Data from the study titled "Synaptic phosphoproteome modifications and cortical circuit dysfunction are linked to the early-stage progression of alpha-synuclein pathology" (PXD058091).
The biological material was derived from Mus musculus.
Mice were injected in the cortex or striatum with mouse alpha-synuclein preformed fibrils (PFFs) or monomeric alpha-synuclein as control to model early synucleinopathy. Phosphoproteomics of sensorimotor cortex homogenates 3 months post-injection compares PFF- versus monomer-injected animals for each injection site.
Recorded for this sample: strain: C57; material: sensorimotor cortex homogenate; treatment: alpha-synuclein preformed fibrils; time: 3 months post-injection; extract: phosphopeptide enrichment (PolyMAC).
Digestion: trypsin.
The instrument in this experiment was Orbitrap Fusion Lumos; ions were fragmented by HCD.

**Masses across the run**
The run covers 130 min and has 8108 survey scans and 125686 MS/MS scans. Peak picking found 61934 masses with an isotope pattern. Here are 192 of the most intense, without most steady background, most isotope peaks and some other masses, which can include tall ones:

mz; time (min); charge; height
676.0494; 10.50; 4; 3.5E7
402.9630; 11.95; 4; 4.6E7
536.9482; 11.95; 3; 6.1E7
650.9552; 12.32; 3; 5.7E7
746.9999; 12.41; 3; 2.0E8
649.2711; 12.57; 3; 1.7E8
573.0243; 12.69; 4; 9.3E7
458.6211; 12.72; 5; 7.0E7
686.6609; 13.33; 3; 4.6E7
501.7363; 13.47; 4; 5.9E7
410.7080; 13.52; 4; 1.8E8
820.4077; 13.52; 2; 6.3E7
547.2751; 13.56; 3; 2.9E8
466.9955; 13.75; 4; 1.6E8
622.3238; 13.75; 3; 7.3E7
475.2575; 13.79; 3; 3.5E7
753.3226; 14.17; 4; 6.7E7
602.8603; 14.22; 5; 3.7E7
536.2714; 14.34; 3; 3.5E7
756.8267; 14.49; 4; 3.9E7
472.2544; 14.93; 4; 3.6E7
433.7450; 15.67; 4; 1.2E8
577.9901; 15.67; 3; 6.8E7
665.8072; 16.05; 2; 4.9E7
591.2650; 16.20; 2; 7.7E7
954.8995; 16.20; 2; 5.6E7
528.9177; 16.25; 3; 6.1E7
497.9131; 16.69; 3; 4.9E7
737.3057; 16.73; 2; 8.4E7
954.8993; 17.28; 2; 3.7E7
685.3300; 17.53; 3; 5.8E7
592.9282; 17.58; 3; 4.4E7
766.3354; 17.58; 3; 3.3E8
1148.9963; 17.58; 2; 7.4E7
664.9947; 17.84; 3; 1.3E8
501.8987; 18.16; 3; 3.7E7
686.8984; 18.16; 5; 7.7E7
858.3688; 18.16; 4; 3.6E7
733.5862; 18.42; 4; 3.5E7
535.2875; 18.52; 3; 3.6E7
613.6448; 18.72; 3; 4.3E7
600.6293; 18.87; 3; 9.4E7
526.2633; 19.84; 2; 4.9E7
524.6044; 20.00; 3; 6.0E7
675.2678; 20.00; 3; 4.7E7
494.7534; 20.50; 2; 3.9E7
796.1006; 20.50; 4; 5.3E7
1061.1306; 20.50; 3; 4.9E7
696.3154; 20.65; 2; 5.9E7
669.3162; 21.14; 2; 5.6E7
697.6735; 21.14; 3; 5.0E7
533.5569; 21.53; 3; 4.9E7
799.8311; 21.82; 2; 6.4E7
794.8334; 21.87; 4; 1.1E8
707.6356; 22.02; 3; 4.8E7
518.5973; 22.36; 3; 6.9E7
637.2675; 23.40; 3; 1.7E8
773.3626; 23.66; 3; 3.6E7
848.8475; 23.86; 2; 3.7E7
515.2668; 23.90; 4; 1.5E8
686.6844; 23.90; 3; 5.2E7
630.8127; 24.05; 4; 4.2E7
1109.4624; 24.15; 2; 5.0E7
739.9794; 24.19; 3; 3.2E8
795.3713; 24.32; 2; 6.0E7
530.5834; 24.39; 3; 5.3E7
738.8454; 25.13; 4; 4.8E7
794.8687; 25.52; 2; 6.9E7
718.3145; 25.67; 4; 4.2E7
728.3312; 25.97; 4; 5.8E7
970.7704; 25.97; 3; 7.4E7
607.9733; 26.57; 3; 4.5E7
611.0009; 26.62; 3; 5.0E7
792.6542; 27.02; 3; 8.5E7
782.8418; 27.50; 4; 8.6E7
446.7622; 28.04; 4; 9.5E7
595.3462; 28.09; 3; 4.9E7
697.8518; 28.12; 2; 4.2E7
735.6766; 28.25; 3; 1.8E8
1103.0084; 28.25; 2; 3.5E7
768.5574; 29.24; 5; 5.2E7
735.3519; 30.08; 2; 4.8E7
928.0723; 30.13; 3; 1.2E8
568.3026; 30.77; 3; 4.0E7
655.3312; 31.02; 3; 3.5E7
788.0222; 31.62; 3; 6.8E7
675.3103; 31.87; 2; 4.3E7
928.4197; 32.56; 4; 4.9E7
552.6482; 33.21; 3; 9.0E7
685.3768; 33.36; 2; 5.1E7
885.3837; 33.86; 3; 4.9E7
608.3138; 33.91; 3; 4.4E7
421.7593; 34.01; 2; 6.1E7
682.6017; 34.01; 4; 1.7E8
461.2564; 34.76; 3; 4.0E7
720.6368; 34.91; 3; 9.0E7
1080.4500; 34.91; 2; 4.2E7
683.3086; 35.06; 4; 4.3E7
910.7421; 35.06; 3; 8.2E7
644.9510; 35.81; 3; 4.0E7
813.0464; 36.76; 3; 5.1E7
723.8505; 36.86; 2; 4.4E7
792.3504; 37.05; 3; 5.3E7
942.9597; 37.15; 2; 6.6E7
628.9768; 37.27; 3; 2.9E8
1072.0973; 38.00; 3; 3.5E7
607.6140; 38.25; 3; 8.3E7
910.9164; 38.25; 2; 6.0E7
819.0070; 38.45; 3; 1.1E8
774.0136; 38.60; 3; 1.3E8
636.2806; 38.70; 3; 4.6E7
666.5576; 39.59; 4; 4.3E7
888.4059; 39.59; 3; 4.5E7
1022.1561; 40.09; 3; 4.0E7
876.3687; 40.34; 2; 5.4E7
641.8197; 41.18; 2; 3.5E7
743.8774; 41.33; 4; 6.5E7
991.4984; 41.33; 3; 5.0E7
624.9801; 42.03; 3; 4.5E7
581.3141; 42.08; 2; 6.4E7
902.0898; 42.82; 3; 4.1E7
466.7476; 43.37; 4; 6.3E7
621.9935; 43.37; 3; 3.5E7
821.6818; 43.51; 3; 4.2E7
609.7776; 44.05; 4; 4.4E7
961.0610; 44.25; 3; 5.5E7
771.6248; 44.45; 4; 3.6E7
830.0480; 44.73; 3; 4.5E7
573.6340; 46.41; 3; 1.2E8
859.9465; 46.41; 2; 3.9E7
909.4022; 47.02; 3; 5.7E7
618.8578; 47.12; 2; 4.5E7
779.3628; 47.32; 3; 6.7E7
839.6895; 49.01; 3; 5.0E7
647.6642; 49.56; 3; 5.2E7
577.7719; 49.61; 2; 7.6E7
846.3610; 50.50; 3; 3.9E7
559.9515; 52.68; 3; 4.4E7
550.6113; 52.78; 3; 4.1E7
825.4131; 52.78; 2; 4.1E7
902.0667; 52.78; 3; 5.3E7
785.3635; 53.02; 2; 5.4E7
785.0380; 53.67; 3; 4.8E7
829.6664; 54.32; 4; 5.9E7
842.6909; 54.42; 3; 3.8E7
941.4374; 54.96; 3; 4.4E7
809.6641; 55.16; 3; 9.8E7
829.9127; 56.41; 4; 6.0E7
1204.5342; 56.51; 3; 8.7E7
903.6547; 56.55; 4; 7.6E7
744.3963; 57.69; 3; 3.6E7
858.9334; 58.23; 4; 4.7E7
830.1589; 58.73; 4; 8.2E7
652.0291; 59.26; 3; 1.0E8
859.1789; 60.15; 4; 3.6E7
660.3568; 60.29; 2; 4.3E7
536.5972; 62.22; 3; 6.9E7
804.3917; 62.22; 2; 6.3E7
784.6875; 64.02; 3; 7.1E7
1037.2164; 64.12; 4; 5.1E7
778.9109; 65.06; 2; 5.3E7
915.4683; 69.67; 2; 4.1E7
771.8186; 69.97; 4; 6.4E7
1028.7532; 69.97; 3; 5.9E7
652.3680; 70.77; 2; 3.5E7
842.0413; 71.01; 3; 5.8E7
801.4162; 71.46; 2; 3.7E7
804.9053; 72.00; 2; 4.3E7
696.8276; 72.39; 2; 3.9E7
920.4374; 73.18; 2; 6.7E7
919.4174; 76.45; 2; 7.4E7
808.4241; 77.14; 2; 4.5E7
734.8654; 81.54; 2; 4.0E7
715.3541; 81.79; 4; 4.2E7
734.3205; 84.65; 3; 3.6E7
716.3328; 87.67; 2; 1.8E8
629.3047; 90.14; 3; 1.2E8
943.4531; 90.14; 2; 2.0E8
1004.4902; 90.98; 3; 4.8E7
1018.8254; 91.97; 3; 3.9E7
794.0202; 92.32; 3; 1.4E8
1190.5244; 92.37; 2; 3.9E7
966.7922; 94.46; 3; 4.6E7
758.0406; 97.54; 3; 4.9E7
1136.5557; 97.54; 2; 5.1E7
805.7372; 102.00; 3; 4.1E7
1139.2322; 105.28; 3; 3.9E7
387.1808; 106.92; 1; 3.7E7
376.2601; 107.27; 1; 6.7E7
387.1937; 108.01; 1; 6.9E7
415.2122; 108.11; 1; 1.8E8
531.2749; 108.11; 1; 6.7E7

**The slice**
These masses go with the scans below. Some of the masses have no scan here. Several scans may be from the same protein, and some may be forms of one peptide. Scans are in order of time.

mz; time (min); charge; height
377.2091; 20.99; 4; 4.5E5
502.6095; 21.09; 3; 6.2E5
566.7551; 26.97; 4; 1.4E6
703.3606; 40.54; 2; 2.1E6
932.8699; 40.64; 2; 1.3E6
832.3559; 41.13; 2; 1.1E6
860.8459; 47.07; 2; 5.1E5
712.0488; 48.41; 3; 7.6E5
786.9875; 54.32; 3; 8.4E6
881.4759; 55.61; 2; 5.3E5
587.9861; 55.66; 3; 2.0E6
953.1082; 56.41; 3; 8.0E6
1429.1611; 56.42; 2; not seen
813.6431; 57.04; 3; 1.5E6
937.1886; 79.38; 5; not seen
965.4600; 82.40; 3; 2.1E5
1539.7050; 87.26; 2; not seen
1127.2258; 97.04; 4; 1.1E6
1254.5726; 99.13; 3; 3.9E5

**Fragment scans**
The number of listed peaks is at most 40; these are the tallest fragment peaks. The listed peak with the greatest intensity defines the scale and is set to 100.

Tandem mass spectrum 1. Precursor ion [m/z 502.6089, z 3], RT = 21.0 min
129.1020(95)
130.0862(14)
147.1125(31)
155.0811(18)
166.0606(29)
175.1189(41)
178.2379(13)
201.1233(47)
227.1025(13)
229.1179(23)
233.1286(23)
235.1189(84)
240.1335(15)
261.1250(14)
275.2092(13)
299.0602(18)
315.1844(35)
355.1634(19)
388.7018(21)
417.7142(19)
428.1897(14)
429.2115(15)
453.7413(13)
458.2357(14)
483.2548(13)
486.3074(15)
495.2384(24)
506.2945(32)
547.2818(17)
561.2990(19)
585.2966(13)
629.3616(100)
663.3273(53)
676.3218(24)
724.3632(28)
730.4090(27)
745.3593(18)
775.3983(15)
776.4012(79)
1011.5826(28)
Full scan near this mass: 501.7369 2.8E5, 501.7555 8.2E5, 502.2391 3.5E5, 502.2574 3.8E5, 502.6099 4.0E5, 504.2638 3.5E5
What each peak is: y1-H2O at 129.1020 | y1-NH3 at 130.0862 | y1 at 147.1125 | int. PE at 227.1025 | int. PY-CO at 233.1286 | b2 at 235.1189 | int. PY at 261.1250 | y2 at 275.2092 | y5(2+) at 315.1844 | int. PEQ at 355.1634 | int. PYPA at 429.2115 | int. PEQK at 483.2548 | b4 at 495.2384 | y9(2+) at 506.2945 | y5 at 629.3616 | b6 at 663.3273 | y6 at 730.4090 | b7 at 776.4012 | y9 at 1011.5826
Call: PHPYPALTPEQKK [99%]

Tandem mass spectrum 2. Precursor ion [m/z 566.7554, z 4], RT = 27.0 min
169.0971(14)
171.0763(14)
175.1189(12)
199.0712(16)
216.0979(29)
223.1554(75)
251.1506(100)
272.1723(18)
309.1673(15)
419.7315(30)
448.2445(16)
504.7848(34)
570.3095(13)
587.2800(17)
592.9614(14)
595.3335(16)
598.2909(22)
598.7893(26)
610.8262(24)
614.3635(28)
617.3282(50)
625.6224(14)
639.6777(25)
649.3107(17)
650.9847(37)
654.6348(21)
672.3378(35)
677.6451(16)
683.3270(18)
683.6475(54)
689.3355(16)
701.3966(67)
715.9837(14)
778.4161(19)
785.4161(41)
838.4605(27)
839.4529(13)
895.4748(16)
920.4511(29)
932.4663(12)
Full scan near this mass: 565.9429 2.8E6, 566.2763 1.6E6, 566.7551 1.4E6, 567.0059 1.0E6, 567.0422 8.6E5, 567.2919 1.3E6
What each peak is: y1 at 175.1189 | b2-NH3 at 199.0712 | b2 at 216.0979 | y2 at 272.1723 | y7(2+) at 419.7315 | y8(2+) at 448.2445 | y9(2+) at 504.7848 | y15(3+) at 587.2800 | y11(2+) at 610.8262 | y5 at 614.3635 | y16(3+) at 625.6224 | y17(3+) at 654.6348 | y18(3+) at 683.6475 | y6 at 701.3966 | y7 at 838.4605 | y8 at 895.4748 | y17-H3PO4(2+) at 932.4663
Call: TNSSDSERS(ph)PDLGHSTQIPR [45%] or TNSS(ph)DSERSPDLGHSTQIPR [20%] or TNSSDS(ph)ERSPDLGHSTQIPR [15%] or TNS(ph)SDSERSPDLGHSTQIPR [15%]
The doubt is over which residue is modified.

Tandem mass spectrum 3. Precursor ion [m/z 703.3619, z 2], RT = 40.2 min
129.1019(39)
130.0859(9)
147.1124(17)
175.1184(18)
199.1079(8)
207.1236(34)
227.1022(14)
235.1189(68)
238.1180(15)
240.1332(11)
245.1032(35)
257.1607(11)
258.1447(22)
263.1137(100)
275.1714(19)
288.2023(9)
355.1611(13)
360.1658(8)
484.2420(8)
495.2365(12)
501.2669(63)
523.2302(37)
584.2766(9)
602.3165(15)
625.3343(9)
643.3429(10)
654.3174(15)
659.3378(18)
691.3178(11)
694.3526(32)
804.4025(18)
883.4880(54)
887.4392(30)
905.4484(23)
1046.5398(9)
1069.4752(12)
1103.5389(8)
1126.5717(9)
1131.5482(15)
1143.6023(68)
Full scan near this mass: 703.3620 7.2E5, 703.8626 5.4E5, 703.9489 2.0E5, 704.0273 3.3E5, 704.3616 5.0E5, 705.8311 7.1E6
What each peak is: y1-H2O at 129.1019 | y1-NH3 at 130.0859 | y1 at 147.1124 | int. TP at 199.1079 | int. PE at 227.1022 | a2 at 235.1189 | b2-H2O at 245.1032 | y2-H2O at 257.1607 | y2-NH3 at 258.1447 | b2 at 263.1137 | y2 at 275.1714 | int. PEQ at 355.1611 | b3 at 360.1658 | y4-NH3 at 484.2420 | a4 at 495.2365 | y4 at 501.2669 | b4 at 523.2302 | y5 at 602.3165 | int. PYPALT at 643.3429 | b6 at 691.3178 | precursor-H2O(2+) at 694.3526 | b7 at 804.4025 | y8 at 883.4880 | b8-H2O at 887.4392 | b8 at 905.4484 | y9 at 1046.5398 | y10-NH3 at 1126.5717 | b10 at 1131.5482 | y10 at 1143.6023
Call: (fo)-PHPYPALTPEQK [85%]

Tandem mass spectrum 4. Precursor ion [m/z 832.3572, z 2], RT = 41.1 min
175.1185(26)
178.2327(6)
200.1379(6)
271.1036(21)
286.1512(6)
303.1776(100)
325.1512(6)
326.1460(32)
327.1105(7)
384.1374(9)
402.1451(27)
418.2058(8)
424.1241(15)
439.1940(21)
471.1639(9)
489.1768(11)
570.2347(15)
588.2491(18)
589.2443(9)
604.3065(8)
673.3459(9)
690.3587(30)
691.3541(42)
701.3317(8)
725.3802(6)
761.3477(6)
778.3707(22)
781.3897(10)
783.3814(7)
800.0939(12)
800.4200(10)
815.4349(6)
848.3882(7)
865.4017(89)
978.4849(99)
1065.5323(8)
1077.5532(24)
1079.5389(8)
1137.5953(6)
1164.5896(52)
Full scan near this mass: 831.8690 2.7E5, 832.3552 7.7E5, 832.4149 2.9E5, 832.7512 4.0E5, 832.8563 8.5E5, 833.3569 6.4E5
What each peak is: y1 at 175.1185 | b4-H3PO4 at 271.1036 | y2-NH3 at 286.1512 | y2 at 303.1776 | b5-H3PO4 at 402.1451 | y3 at 418.2058 | b6-H3PO4 at 489.1768 | b7-H3PO4 at 588.2491 | y5 at 604.3065 | b8-H3PO4 at 701.3317 | y7-NH3 at 761.3477 | y7 at 778.3707 | y8 at 865.4017 | y9 at 978.4849 | y10 at 1077.5532 | y11 at 1164.5896
Call: SGS(ph)GMSVISSSSVDQR [60%] or S(ph)GSGMSVISSSSVDQR [35%]
The doubt is over which residue is modified.

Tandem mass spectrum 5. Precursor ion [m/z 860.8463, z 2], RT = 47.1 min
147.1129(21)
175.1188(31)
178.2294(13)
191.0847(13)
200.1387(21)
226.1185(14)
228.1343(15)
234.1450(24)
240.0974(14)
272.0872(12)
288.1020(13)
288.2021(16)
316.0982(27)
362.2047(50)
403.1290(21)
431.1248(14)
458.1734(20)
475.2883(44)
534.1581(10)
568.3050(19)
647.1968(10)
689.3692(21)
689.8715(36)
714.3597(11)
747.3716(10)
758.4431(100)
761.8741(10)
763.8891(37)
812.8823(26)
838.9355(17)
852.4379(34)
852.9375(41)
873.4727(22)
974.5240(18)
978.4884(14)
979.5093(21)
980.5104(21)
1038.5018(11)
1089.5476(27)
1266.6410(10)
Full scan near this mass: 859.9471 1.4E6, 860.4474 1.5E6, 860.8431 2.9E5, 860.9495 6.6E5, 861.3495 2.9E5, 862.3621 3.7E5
What each peak is: y1 at 147.1129 | y2 at 234.1450 | b3-H3PO4 at 316.0982 | y4 at 362.2047 | b4-H3PO4 at 403.1290 | y5 at 475.2883 | y8 at 758.4431 | y9 at 873.4727 | y10 at 974.5240 | y11 at 1089.5476
Call: MS(ph)DSMDTDPSVLGASK [50%] or MSDS(ph)MDTDPSVLGASK [45%]
The doubt is over which residue is modified.

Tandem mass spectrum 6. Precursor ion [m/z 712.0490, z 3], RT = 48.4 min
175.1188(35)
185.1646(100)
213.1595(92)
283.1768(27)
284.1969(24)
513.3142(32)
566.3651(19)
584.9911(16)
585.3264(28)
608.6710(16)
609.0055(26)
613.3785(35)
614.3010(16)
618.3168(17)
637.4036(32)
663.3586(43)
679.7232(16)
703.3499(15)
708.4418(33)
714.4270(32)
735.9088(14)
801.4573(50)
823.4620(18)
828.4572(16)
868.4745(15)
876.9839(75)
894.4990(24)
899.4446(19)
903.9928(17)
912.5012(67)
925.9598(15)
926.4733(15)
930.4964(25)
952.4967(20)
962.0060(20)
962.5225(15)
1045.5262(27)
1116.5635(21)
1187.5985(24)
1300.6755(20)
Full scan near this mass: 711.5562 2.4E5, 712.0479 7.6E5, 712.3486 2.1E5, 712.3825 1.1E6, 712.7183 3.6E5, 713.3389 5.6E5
What each peak is: y1 at 175.1188 | a2 at 185.1646 | b2 at 213.1595 | int. PGK at 283.1768 | b3 at 284.1969 | b6 at 566.3651 | y6-H3PO4 at 613.3785 | y7-H3PO4 at 714.4270 | y8-H3PO4 at 801.4573 | y17-H3PO4(2+) at 828.4572 | y18-H3PO4(2+) at 876.9839 | y19-H3PO4(2+) at 912.5012 | y9-H3PO4 at 930.4964 | y10-H3PO4 at 1045.5262 | y11-H3PO4 at 1116.5635 | y12-H3PO4 at 1187.5985 | y13-H3PO4 at 1300.6755
Call: IVAPGKGILAADESTGS(ph)IAKR [95%]

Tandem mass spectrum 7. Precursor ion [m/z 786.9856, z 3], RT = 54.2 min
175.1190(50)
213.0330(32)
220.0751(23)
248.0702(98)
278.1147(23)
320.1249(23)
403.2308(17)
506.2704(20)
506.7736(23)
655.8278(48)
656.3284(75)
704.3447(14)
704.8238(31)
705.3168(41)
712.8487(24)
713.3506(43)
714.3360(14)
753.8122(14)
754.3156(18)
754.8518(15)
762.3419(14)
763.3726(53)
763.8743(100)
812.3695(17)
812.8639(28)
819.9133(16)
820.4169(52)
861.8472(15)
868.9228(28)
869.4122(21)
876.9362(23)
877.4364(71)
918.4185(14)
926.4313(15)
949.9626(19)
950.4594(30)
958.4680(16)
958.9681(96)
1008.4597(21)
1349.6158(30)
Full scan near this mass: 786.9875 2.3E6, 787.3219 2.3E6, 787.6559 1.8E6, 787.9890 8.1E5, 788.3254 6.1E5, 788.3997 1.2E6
What each peak is: y1 at 175.1190 | a2 at 220.0751 | b2 at 248.0702 | y3 at 403.2308 | y13-H3PO4(2+) at 704.8238 | y13(2+) at 753.8122 | precursor-H3PO4(3+) at 754.3156 | y15-H3PO4(2+) at 812.3695 | y15-H3PO4(2+)+i at 812.8639
Call: SC(cam)YNLTNPSDSGRGS(ph)S(ph)LLDR [20%] or SC(cam)YNLTNPS(ph)DSGRGSS(ph)LLDR [15%] or SC(cam)YNLTNPS(ph)DSGRGS(ph)SLLDR [15%] or SC(cam)YNLTNPSDS(ph)GRGSS(ph)LLDR [15%]
The doubt is over which residue is modified.

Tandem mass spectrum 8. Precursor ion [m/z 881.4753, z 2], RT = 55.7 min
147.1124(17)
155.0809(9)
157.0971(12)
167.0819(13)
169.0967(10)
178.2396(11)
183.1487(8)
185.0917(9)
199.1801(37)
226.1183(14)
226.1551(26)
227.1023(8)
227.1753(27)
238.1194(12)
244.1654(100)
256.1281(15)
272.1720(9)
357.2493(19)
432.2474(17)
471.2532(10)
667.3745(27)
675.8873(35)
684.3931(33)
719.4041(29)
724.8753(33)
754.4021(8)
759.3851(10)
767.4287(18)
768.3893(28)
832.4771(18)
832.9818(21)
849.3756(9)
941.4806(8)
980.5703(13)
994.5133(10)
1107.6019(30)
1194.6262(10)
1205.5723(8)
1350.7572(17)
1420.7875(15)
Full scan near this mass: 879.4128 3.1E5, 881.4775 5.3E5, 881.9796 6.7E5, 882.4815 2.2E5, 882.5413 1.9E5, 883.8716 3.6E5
What each peak is: y1 at 147.1124 | int. PG at 155.0809 | int. SP-CO at 157.0971 | int. SP-H2O at 167.0819 | int. SP at 185.0917 | a2 at 199.1801 | y2-H2O at 226.1551 | b2 at 227.1753 | int. PGT-H2O at 238.1194 | y2 at 244.1654 | int. PGT at 256.1281 | y3 at 357.2493 | int. PGTSK at 471.2532 | y13-H3PO4(2+) at 675.8873 | y6 at 684.3931 | y14-H3PO4(2+) at 719.4041 | y13(2+) at 724.8753 | y14-H2O(2+) at 759.3851 | b8-NH3 at 767.4287 | y14(2+) at 768.3893 | precursor-H3PO4(2+) at 832.4771 | precursor-H3PO4(2+)+i at 832.9818 | b10-H3PO4 at 980.5703 | y13-H3PO4 at 1350.7572
Call: LLSPGTSKIT(ph)PTELPK [85%]

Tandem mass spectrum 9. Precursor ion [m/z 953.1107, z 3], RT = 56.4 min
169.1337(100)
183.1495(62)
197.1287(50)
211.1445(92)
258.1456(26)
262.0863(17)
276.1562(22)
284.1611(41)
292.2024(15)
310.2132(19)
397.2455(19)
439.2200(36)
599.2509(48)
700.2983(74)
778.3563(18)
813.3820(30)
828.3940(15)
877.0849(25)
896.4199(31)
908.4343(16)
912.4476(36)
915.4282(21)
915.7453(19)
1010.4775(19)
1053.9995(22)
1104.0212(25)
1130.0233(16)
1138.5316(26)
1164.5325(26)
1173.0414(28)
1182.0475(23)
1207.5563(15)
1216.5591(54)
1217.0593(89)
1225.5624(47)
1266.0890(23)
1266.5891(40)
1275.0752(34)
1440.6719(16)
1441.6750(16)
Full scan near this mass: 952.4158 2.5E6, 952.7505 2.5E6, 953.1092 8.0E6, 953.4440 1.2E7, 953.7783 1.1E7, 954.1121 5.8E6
What each peak is: int. PV-CO at 169.1337 | a2 at 183.1495 | int. PV at 197.1287 | b2 at 211.1445 | y2-H2O at 258.1456 | int. TC(cam) at 262.0863 | y2 at 276.1562 | int. PVS at 284.1611 | b3-H2O at 292.2024 | b3 at 310.2132 | b4 at 397.2455 | y3 at 439.2200 | y4 at 599.2509 | y5 at 700.2983 | y12(2+) at 778.3563 | y6 at 813.3820 | y14(2+) at 896.4199 | y7 at 912.4476 | y18(2+) at 1104.0212 | y19-H3PO4(2+) at 1138.5316 | y20-H3PO4(2+) at 1182.0475 | y21-H3PO4(2+) at 1225.5624 | y11 at 1440.6719 | y11+i at 1441.6750
Call: LPVSSS(ph)TSNLHVDREQDVITC(cam)YEK [80%] or LPVSSSTS(ph)NLHVDREQDVITC(cam)YEK [10%] or LPVSSST(ph)SNLHVDREQDVITC(cam)YEK [5%]
The doubt is over which residue is modified.

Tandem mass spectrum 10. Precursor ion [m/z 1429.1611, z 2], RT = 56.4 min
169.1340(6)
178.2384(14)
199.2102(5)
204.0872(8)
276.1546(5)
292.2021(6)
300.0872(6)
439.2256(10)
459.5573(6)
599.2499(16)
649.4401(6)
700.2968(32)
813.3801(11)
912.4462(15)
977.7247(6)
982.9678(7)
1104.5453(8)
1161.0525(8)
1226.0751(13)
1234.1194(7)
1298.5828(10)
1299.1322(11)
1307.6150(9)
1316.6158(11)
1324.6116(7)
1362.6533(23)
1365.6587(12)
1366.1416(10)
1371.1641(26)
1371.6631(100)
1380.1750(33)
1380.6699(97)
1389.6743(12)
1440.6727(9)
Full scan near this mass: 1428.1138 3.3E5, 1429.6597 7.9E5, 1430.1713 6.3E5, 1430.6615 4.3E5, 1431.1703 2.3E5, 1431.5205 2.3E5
What each peak is: y2 at 276.1546 | b3-H2O at 292.2021 | y4 at 599.2499 | y5 at 700.2968 | y6 at 813.3801 | y7 at 912.4462 | b21-H3PO4(2+) at 1161.0525 | precursor-H3PO4(2+) at 1380.1750 | precursor-H3PO4(2+)+i at 1380.6699 | y11 at 1440.6727
Call: LPVS(ph)SSTSNLHVDREQDVITC(cam)YEK [25%] or LPVSSSTS(ph)NLHVDREQDVITC(cam)YEK [20%] or LPVSS(ph)STSNLHVDREQDVITC(cam)YEK [20%] or LPVSSS(ph)TSNLHVDREQDVITC(cam)YEK [15%]
The doubt is over which residue is modified.

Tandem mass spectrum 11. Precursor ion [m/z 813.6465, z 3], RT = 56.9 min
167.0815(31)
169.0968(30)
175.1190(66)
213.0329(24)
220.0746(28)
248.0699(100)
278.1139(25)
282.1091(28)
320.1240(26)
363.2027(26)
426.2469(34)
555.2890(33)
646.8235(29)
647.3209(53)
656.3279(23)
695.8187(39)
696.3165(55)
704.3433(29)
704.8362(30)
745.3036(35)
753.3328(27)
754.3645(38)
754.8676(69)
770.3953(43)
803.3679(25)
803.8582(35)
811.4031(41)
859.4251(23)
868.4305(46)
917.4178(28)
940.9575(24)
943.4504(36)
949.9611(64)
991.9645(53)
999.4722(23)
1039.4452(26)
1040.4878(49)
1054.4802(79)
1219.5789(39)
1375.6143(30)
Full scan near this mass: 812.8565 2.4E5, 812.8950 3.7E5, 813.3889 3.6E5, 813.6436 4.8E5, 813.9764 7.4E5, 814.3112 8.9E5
What each peak is: nothing assigned
Call: no reliable match

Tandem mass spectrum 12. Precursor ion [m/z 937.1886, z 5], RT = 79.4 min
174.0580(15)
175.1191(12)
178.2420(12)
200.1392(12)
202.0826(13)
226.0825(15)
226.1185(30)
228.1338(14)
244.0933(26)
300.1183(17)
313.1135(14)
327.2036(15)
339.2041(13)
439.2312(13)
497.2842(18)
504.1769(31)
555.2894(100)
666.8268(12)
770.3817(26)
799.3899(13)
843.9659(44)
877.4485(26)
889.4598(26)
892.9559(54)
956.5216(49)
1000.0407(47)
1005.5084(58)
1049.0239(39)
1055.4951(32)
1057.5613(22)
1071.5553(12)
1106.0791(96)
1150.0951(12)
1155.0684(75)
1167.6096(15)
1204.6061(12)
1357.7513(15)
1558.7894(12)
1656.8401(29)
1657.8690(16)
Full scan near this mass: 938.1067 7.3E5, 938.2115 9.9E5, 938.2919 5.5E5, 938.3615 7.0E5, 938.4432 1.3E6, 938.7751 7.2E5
What each peak is: nothing assigned
Call: unknown

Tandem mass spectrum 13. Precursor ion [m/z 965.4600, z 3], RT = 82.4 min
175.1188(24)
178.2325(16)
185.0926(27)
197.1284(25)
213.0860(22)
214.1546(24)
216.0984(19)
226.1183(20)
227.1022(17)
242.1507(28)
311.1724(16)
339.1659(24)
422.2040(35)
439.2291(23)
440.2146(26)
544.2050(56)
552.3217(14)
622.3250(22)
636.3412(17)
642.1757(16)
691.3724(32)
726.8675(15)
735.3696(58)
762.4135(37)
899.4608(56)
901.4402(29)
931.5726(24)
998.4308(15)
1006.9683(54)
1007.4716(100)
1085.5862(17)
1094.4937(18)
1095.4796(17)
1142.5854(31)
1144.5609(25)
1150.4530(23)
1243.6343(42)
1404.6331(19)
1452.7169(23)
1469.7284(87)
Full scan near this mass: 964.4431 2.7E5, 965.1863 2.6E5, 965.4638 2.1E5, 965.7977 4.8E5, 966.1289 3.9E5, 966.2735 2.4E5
What each peak is: y1 at 175.1188 | int. PD-CO at 185.0926 | int. PD at 213.0860 | a2 at 214.1546 | int. NT at 216.0984 | int. PE at 227.1022 | b2 at 242.1507 | b3-NH3 at 339.1659 | b4-H2O at 439.2291 | b4-NH3 at 440.2146 | b5-H2O at 552.3217 | y13(2+) at 622.3250 | int. PDFS(ph)D at 642.1757 | y7 at 691.3724 | y15-NH3(2+) at 726.8675 | y15(2+) at 735.3696 | y8 at 762.4135 | y9 at 899.4608 | y19-H2O(2+) at 998.4308 | y20-H3PO4(2+) at 1006.9683 | y20-H3PO4(2+)+i at 1007.4716 | y11 at 1085.5862 | y12 at 1142.5854 | y13 at 1243.6343 | y15-NH3 at 1452.7169 | y15 at 1469.7284
Call: QLNTITLPDFS(ph)DPETGSVHATSVAASR [85%] or QLNTIT(ph)LPDFSDPETGSVHATSVAASR [5%]
The doubt is over which residue is modified.

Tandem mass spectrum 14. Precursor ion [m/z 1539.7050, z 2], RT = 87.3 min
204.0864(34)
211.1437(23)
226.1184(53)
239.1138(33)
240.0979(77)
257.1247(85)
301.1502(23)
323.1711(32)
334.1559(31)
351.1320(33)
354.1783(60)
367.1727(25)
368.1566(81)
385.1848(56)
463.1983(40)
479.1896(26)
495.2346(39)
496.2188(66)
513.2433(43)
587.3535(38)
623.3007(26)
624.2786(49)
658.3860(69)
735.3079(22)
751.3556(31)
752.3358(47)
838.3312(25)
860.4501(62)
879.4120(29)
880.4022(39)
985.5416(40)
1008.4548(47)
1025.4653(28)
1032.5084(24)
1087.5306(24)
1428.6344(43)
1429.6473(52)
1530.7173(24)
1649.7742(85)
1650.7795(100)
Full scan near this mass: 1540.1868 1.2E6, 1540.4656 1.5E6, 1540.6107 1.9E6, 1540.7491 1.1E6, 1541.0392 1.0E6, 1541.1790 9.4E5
What each peak is: b2 at 334.1559 | b3 at 463.1983 | y5 at 658.3860 | y7 at 860.4501 | y9 at 1032.5084 | b12 at 1428.6344 | b12+i at 1429.6473 | precursor-NH3(2+) at 1530.7173 | y15 at 1649.7742 | y15+i at 1650.7795
Call: FWEVISDEHGIDPSGNYVGDSDLQLER via the M+1 peak [30%] or FWEVISDEHGIDPSGN(deam)YVGDSDLQLER [15%]
The extra dalton could be deamidation or an isotope peak.

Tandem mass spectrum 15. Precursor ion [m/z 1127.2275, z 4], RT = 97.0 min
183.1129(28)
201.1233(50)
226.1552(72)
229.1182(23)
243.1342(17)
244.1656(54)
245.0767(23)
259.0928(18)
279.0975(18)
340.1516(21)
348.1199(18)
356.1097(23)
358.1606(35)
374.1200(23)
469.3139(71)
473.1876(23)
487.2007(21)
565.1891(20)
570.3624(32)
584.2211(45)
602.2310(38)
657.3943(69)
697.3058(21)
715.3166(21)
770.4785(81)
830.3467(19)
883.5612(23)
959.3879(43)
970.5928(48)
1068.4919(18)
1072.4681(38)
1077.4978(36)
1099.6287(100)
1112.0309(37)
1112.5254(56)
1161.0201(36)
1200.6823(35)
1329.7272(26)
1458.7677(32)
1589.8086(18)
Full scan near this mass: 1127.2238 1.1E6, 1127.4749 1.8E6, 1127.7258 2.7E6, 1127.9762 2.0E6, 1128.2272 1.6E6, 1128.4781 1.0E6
What each peak is: a2 at 201.1233 | y2-H2O at 226.1552 | b2 at 229.1182 | int. EL at 243.1342 | y2 at 244.1656 | int. ED at 245.0767 | int. EE at 259.0928 | int. YD at 279.0975 | b3-H2O at 340.1516 | int. EED-H2O at 356.1097 | b3 at 358.1606 | int. EED at 374.1200 | y4 at 469.3139 | int. VEED at 473.1876 | b4 at 487.2007 | y5 at 570.3624 | b5-H2O at 584.2211 | b5 at 602.2310 | y6 at 657.3943 | b6-H2O at 697.3058 | b6 at 715.3166 | y7 at 770.4785 | b7 at 830.3467 | y8 at 883.5612 | b8 at 959.3879 | y9 at 970.5928 | b9 at 1072.4681 | y10 at 1099.6287 | y21-H3PO4(2+) at 1161.0201 | y11 at 1200.6823 | y12 at 1329.7272 | y13 at 1458.7677 | y14 at 1589.8086
Call: EVEEDLDELYDSLEMYNPS(ph)DS(ph)GPEMEETESILSTPKPK [80%] or EVEEDLDELYDS(ph)LEMYNPSDS(ph)GPEMEETESILSTPKPK [5%]
The doubt is over which residue is modified.

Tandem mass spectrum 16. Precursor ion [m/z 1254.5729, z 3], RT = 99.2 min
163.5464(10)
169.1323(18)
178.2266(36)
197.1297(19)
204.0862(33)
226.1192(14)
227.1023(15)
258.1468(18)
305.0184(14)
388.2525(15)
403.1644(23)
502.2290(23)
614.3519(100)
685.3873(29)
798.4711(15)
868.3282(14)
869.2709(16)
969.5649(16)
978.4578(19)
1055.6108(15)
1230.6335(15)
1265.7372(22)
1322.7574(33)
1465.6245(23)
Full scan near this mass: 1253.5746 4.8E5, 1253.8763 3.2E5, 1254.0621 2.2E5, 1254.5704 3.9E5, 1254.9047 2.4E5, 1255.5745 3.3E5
What each peak is: int. PE at 227.1023 | y2-NH3 at 258.1468 | y3 at 388.2525 | y5 at 614.3519 | y6 at 685.3873 | y7 at 798.4711 | b7 at 869.2709 | y10 at 1055.6108 | y12 at 1265.7372 | y13 at 1322.7574
Call: ARDS(ph)DDENGPDDEDAVASAVGC(cam)LGPLSGLLAPELQK [40%] or ARDSDDENGPDDEDAVAS(ph)AVGC(cam)LGPLSGLLAPELQK [20%]
The doubt is over which residue is modified.

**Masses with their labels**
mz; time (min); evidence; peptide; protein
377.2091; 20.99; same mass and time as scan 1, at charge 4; PHPYPALTPEQKK; Aldoa
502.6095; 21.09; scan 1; PHPYPALTPEQKK; Aldoa
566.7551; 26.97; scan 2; TNSSDSERS(ph)PDLGHSTQIPR (site uncertain); Pacs1
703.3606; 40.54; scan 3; (fo)-PHPYPALTPEQK; Aldoa
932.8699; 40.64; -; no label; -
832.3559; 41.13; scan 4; SGS(ph)GMSVISSSSVDQR (site uncertain); Itsn1
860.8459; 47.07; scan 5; MS(ph)DSMDTDPSVLGASK (site uncertain); Rab3b
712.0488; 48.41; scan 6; IVAPGKGILAADESTGS(ph)IAKR; Aldoa
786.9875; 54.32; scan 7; SC(cam)YNLTNPSDSGRGS(ph)S(ph)LLDR (only a guess); Ttc7b, if the peptide is right
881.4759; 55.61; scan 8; LLSPGTSKIT(ph)PTELPK; Itsn1
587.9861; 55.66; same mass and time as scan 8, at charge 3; LLSPGTSKIT(ph)PTELPK; Itsn1
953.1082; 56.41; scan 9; LPVSSS(ph)TSNLHVDREQDVITC(cam)YEK (site uncertain); Ttc7b
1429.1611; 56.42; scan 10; LPVS(ph)SSTSNLHVDREQDVITC(cam)YEK (only a guess); Ttc7b, if the peptide is right
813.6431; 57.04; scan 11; no label; -
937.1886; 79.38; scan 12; no label; -
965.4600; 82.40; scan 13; QLNTITLPDFS(ph)DPETGSVHATSVAASR (site uncertain); Ttc7b
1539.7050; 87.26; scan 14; FWEVISDEHGIDPSGNYVGDSDLQLER via the M+1 peak (only a guess); Tubb3, if the peptide is right
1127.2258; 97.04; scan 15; EVEEDLDELYDSLEMYNPS(ph)DS(ph)GPEMEETESILSTPKPK (site uncertain); Pacs1
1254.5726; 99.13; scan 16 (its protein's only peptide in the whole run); ARDS(ph)DDENGPDDEDAVASAVGC(cam)LGPLSGLLAPELQK (only a guess); Tbc1d30, if the peptide is right (rests on one peptide)

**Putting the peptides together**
- Scans 1, 3 and 6: 3 peptides of Fructose-bisphosphate aldolase A (Aldoa, P05064). These scans cover residues 2-14 and 23-43 of its 364 residues.
- Scans 2 and 15: 2 peptides of Phosphofurin acidic cluster sorting protein 1 (Pacs1, Q8K212). These scans cover residues 359-396 and 524-543 of its 961 residues.
- Scans 4 and 8: 2 peptides of Intersectin-1 (Itsn1, Q9Z0R4). These scans cover residues 313-328 and 1128-1143 of its 1714 residues.
- Scans 9 and 13: 2 peptides of Tetratricopeptide repeat protein 7B (Ttc7b, E9Q6P5). These scans cover residues 155-178 and 641-667 of its 843 residues. Scans 7 and 10 may belong here too.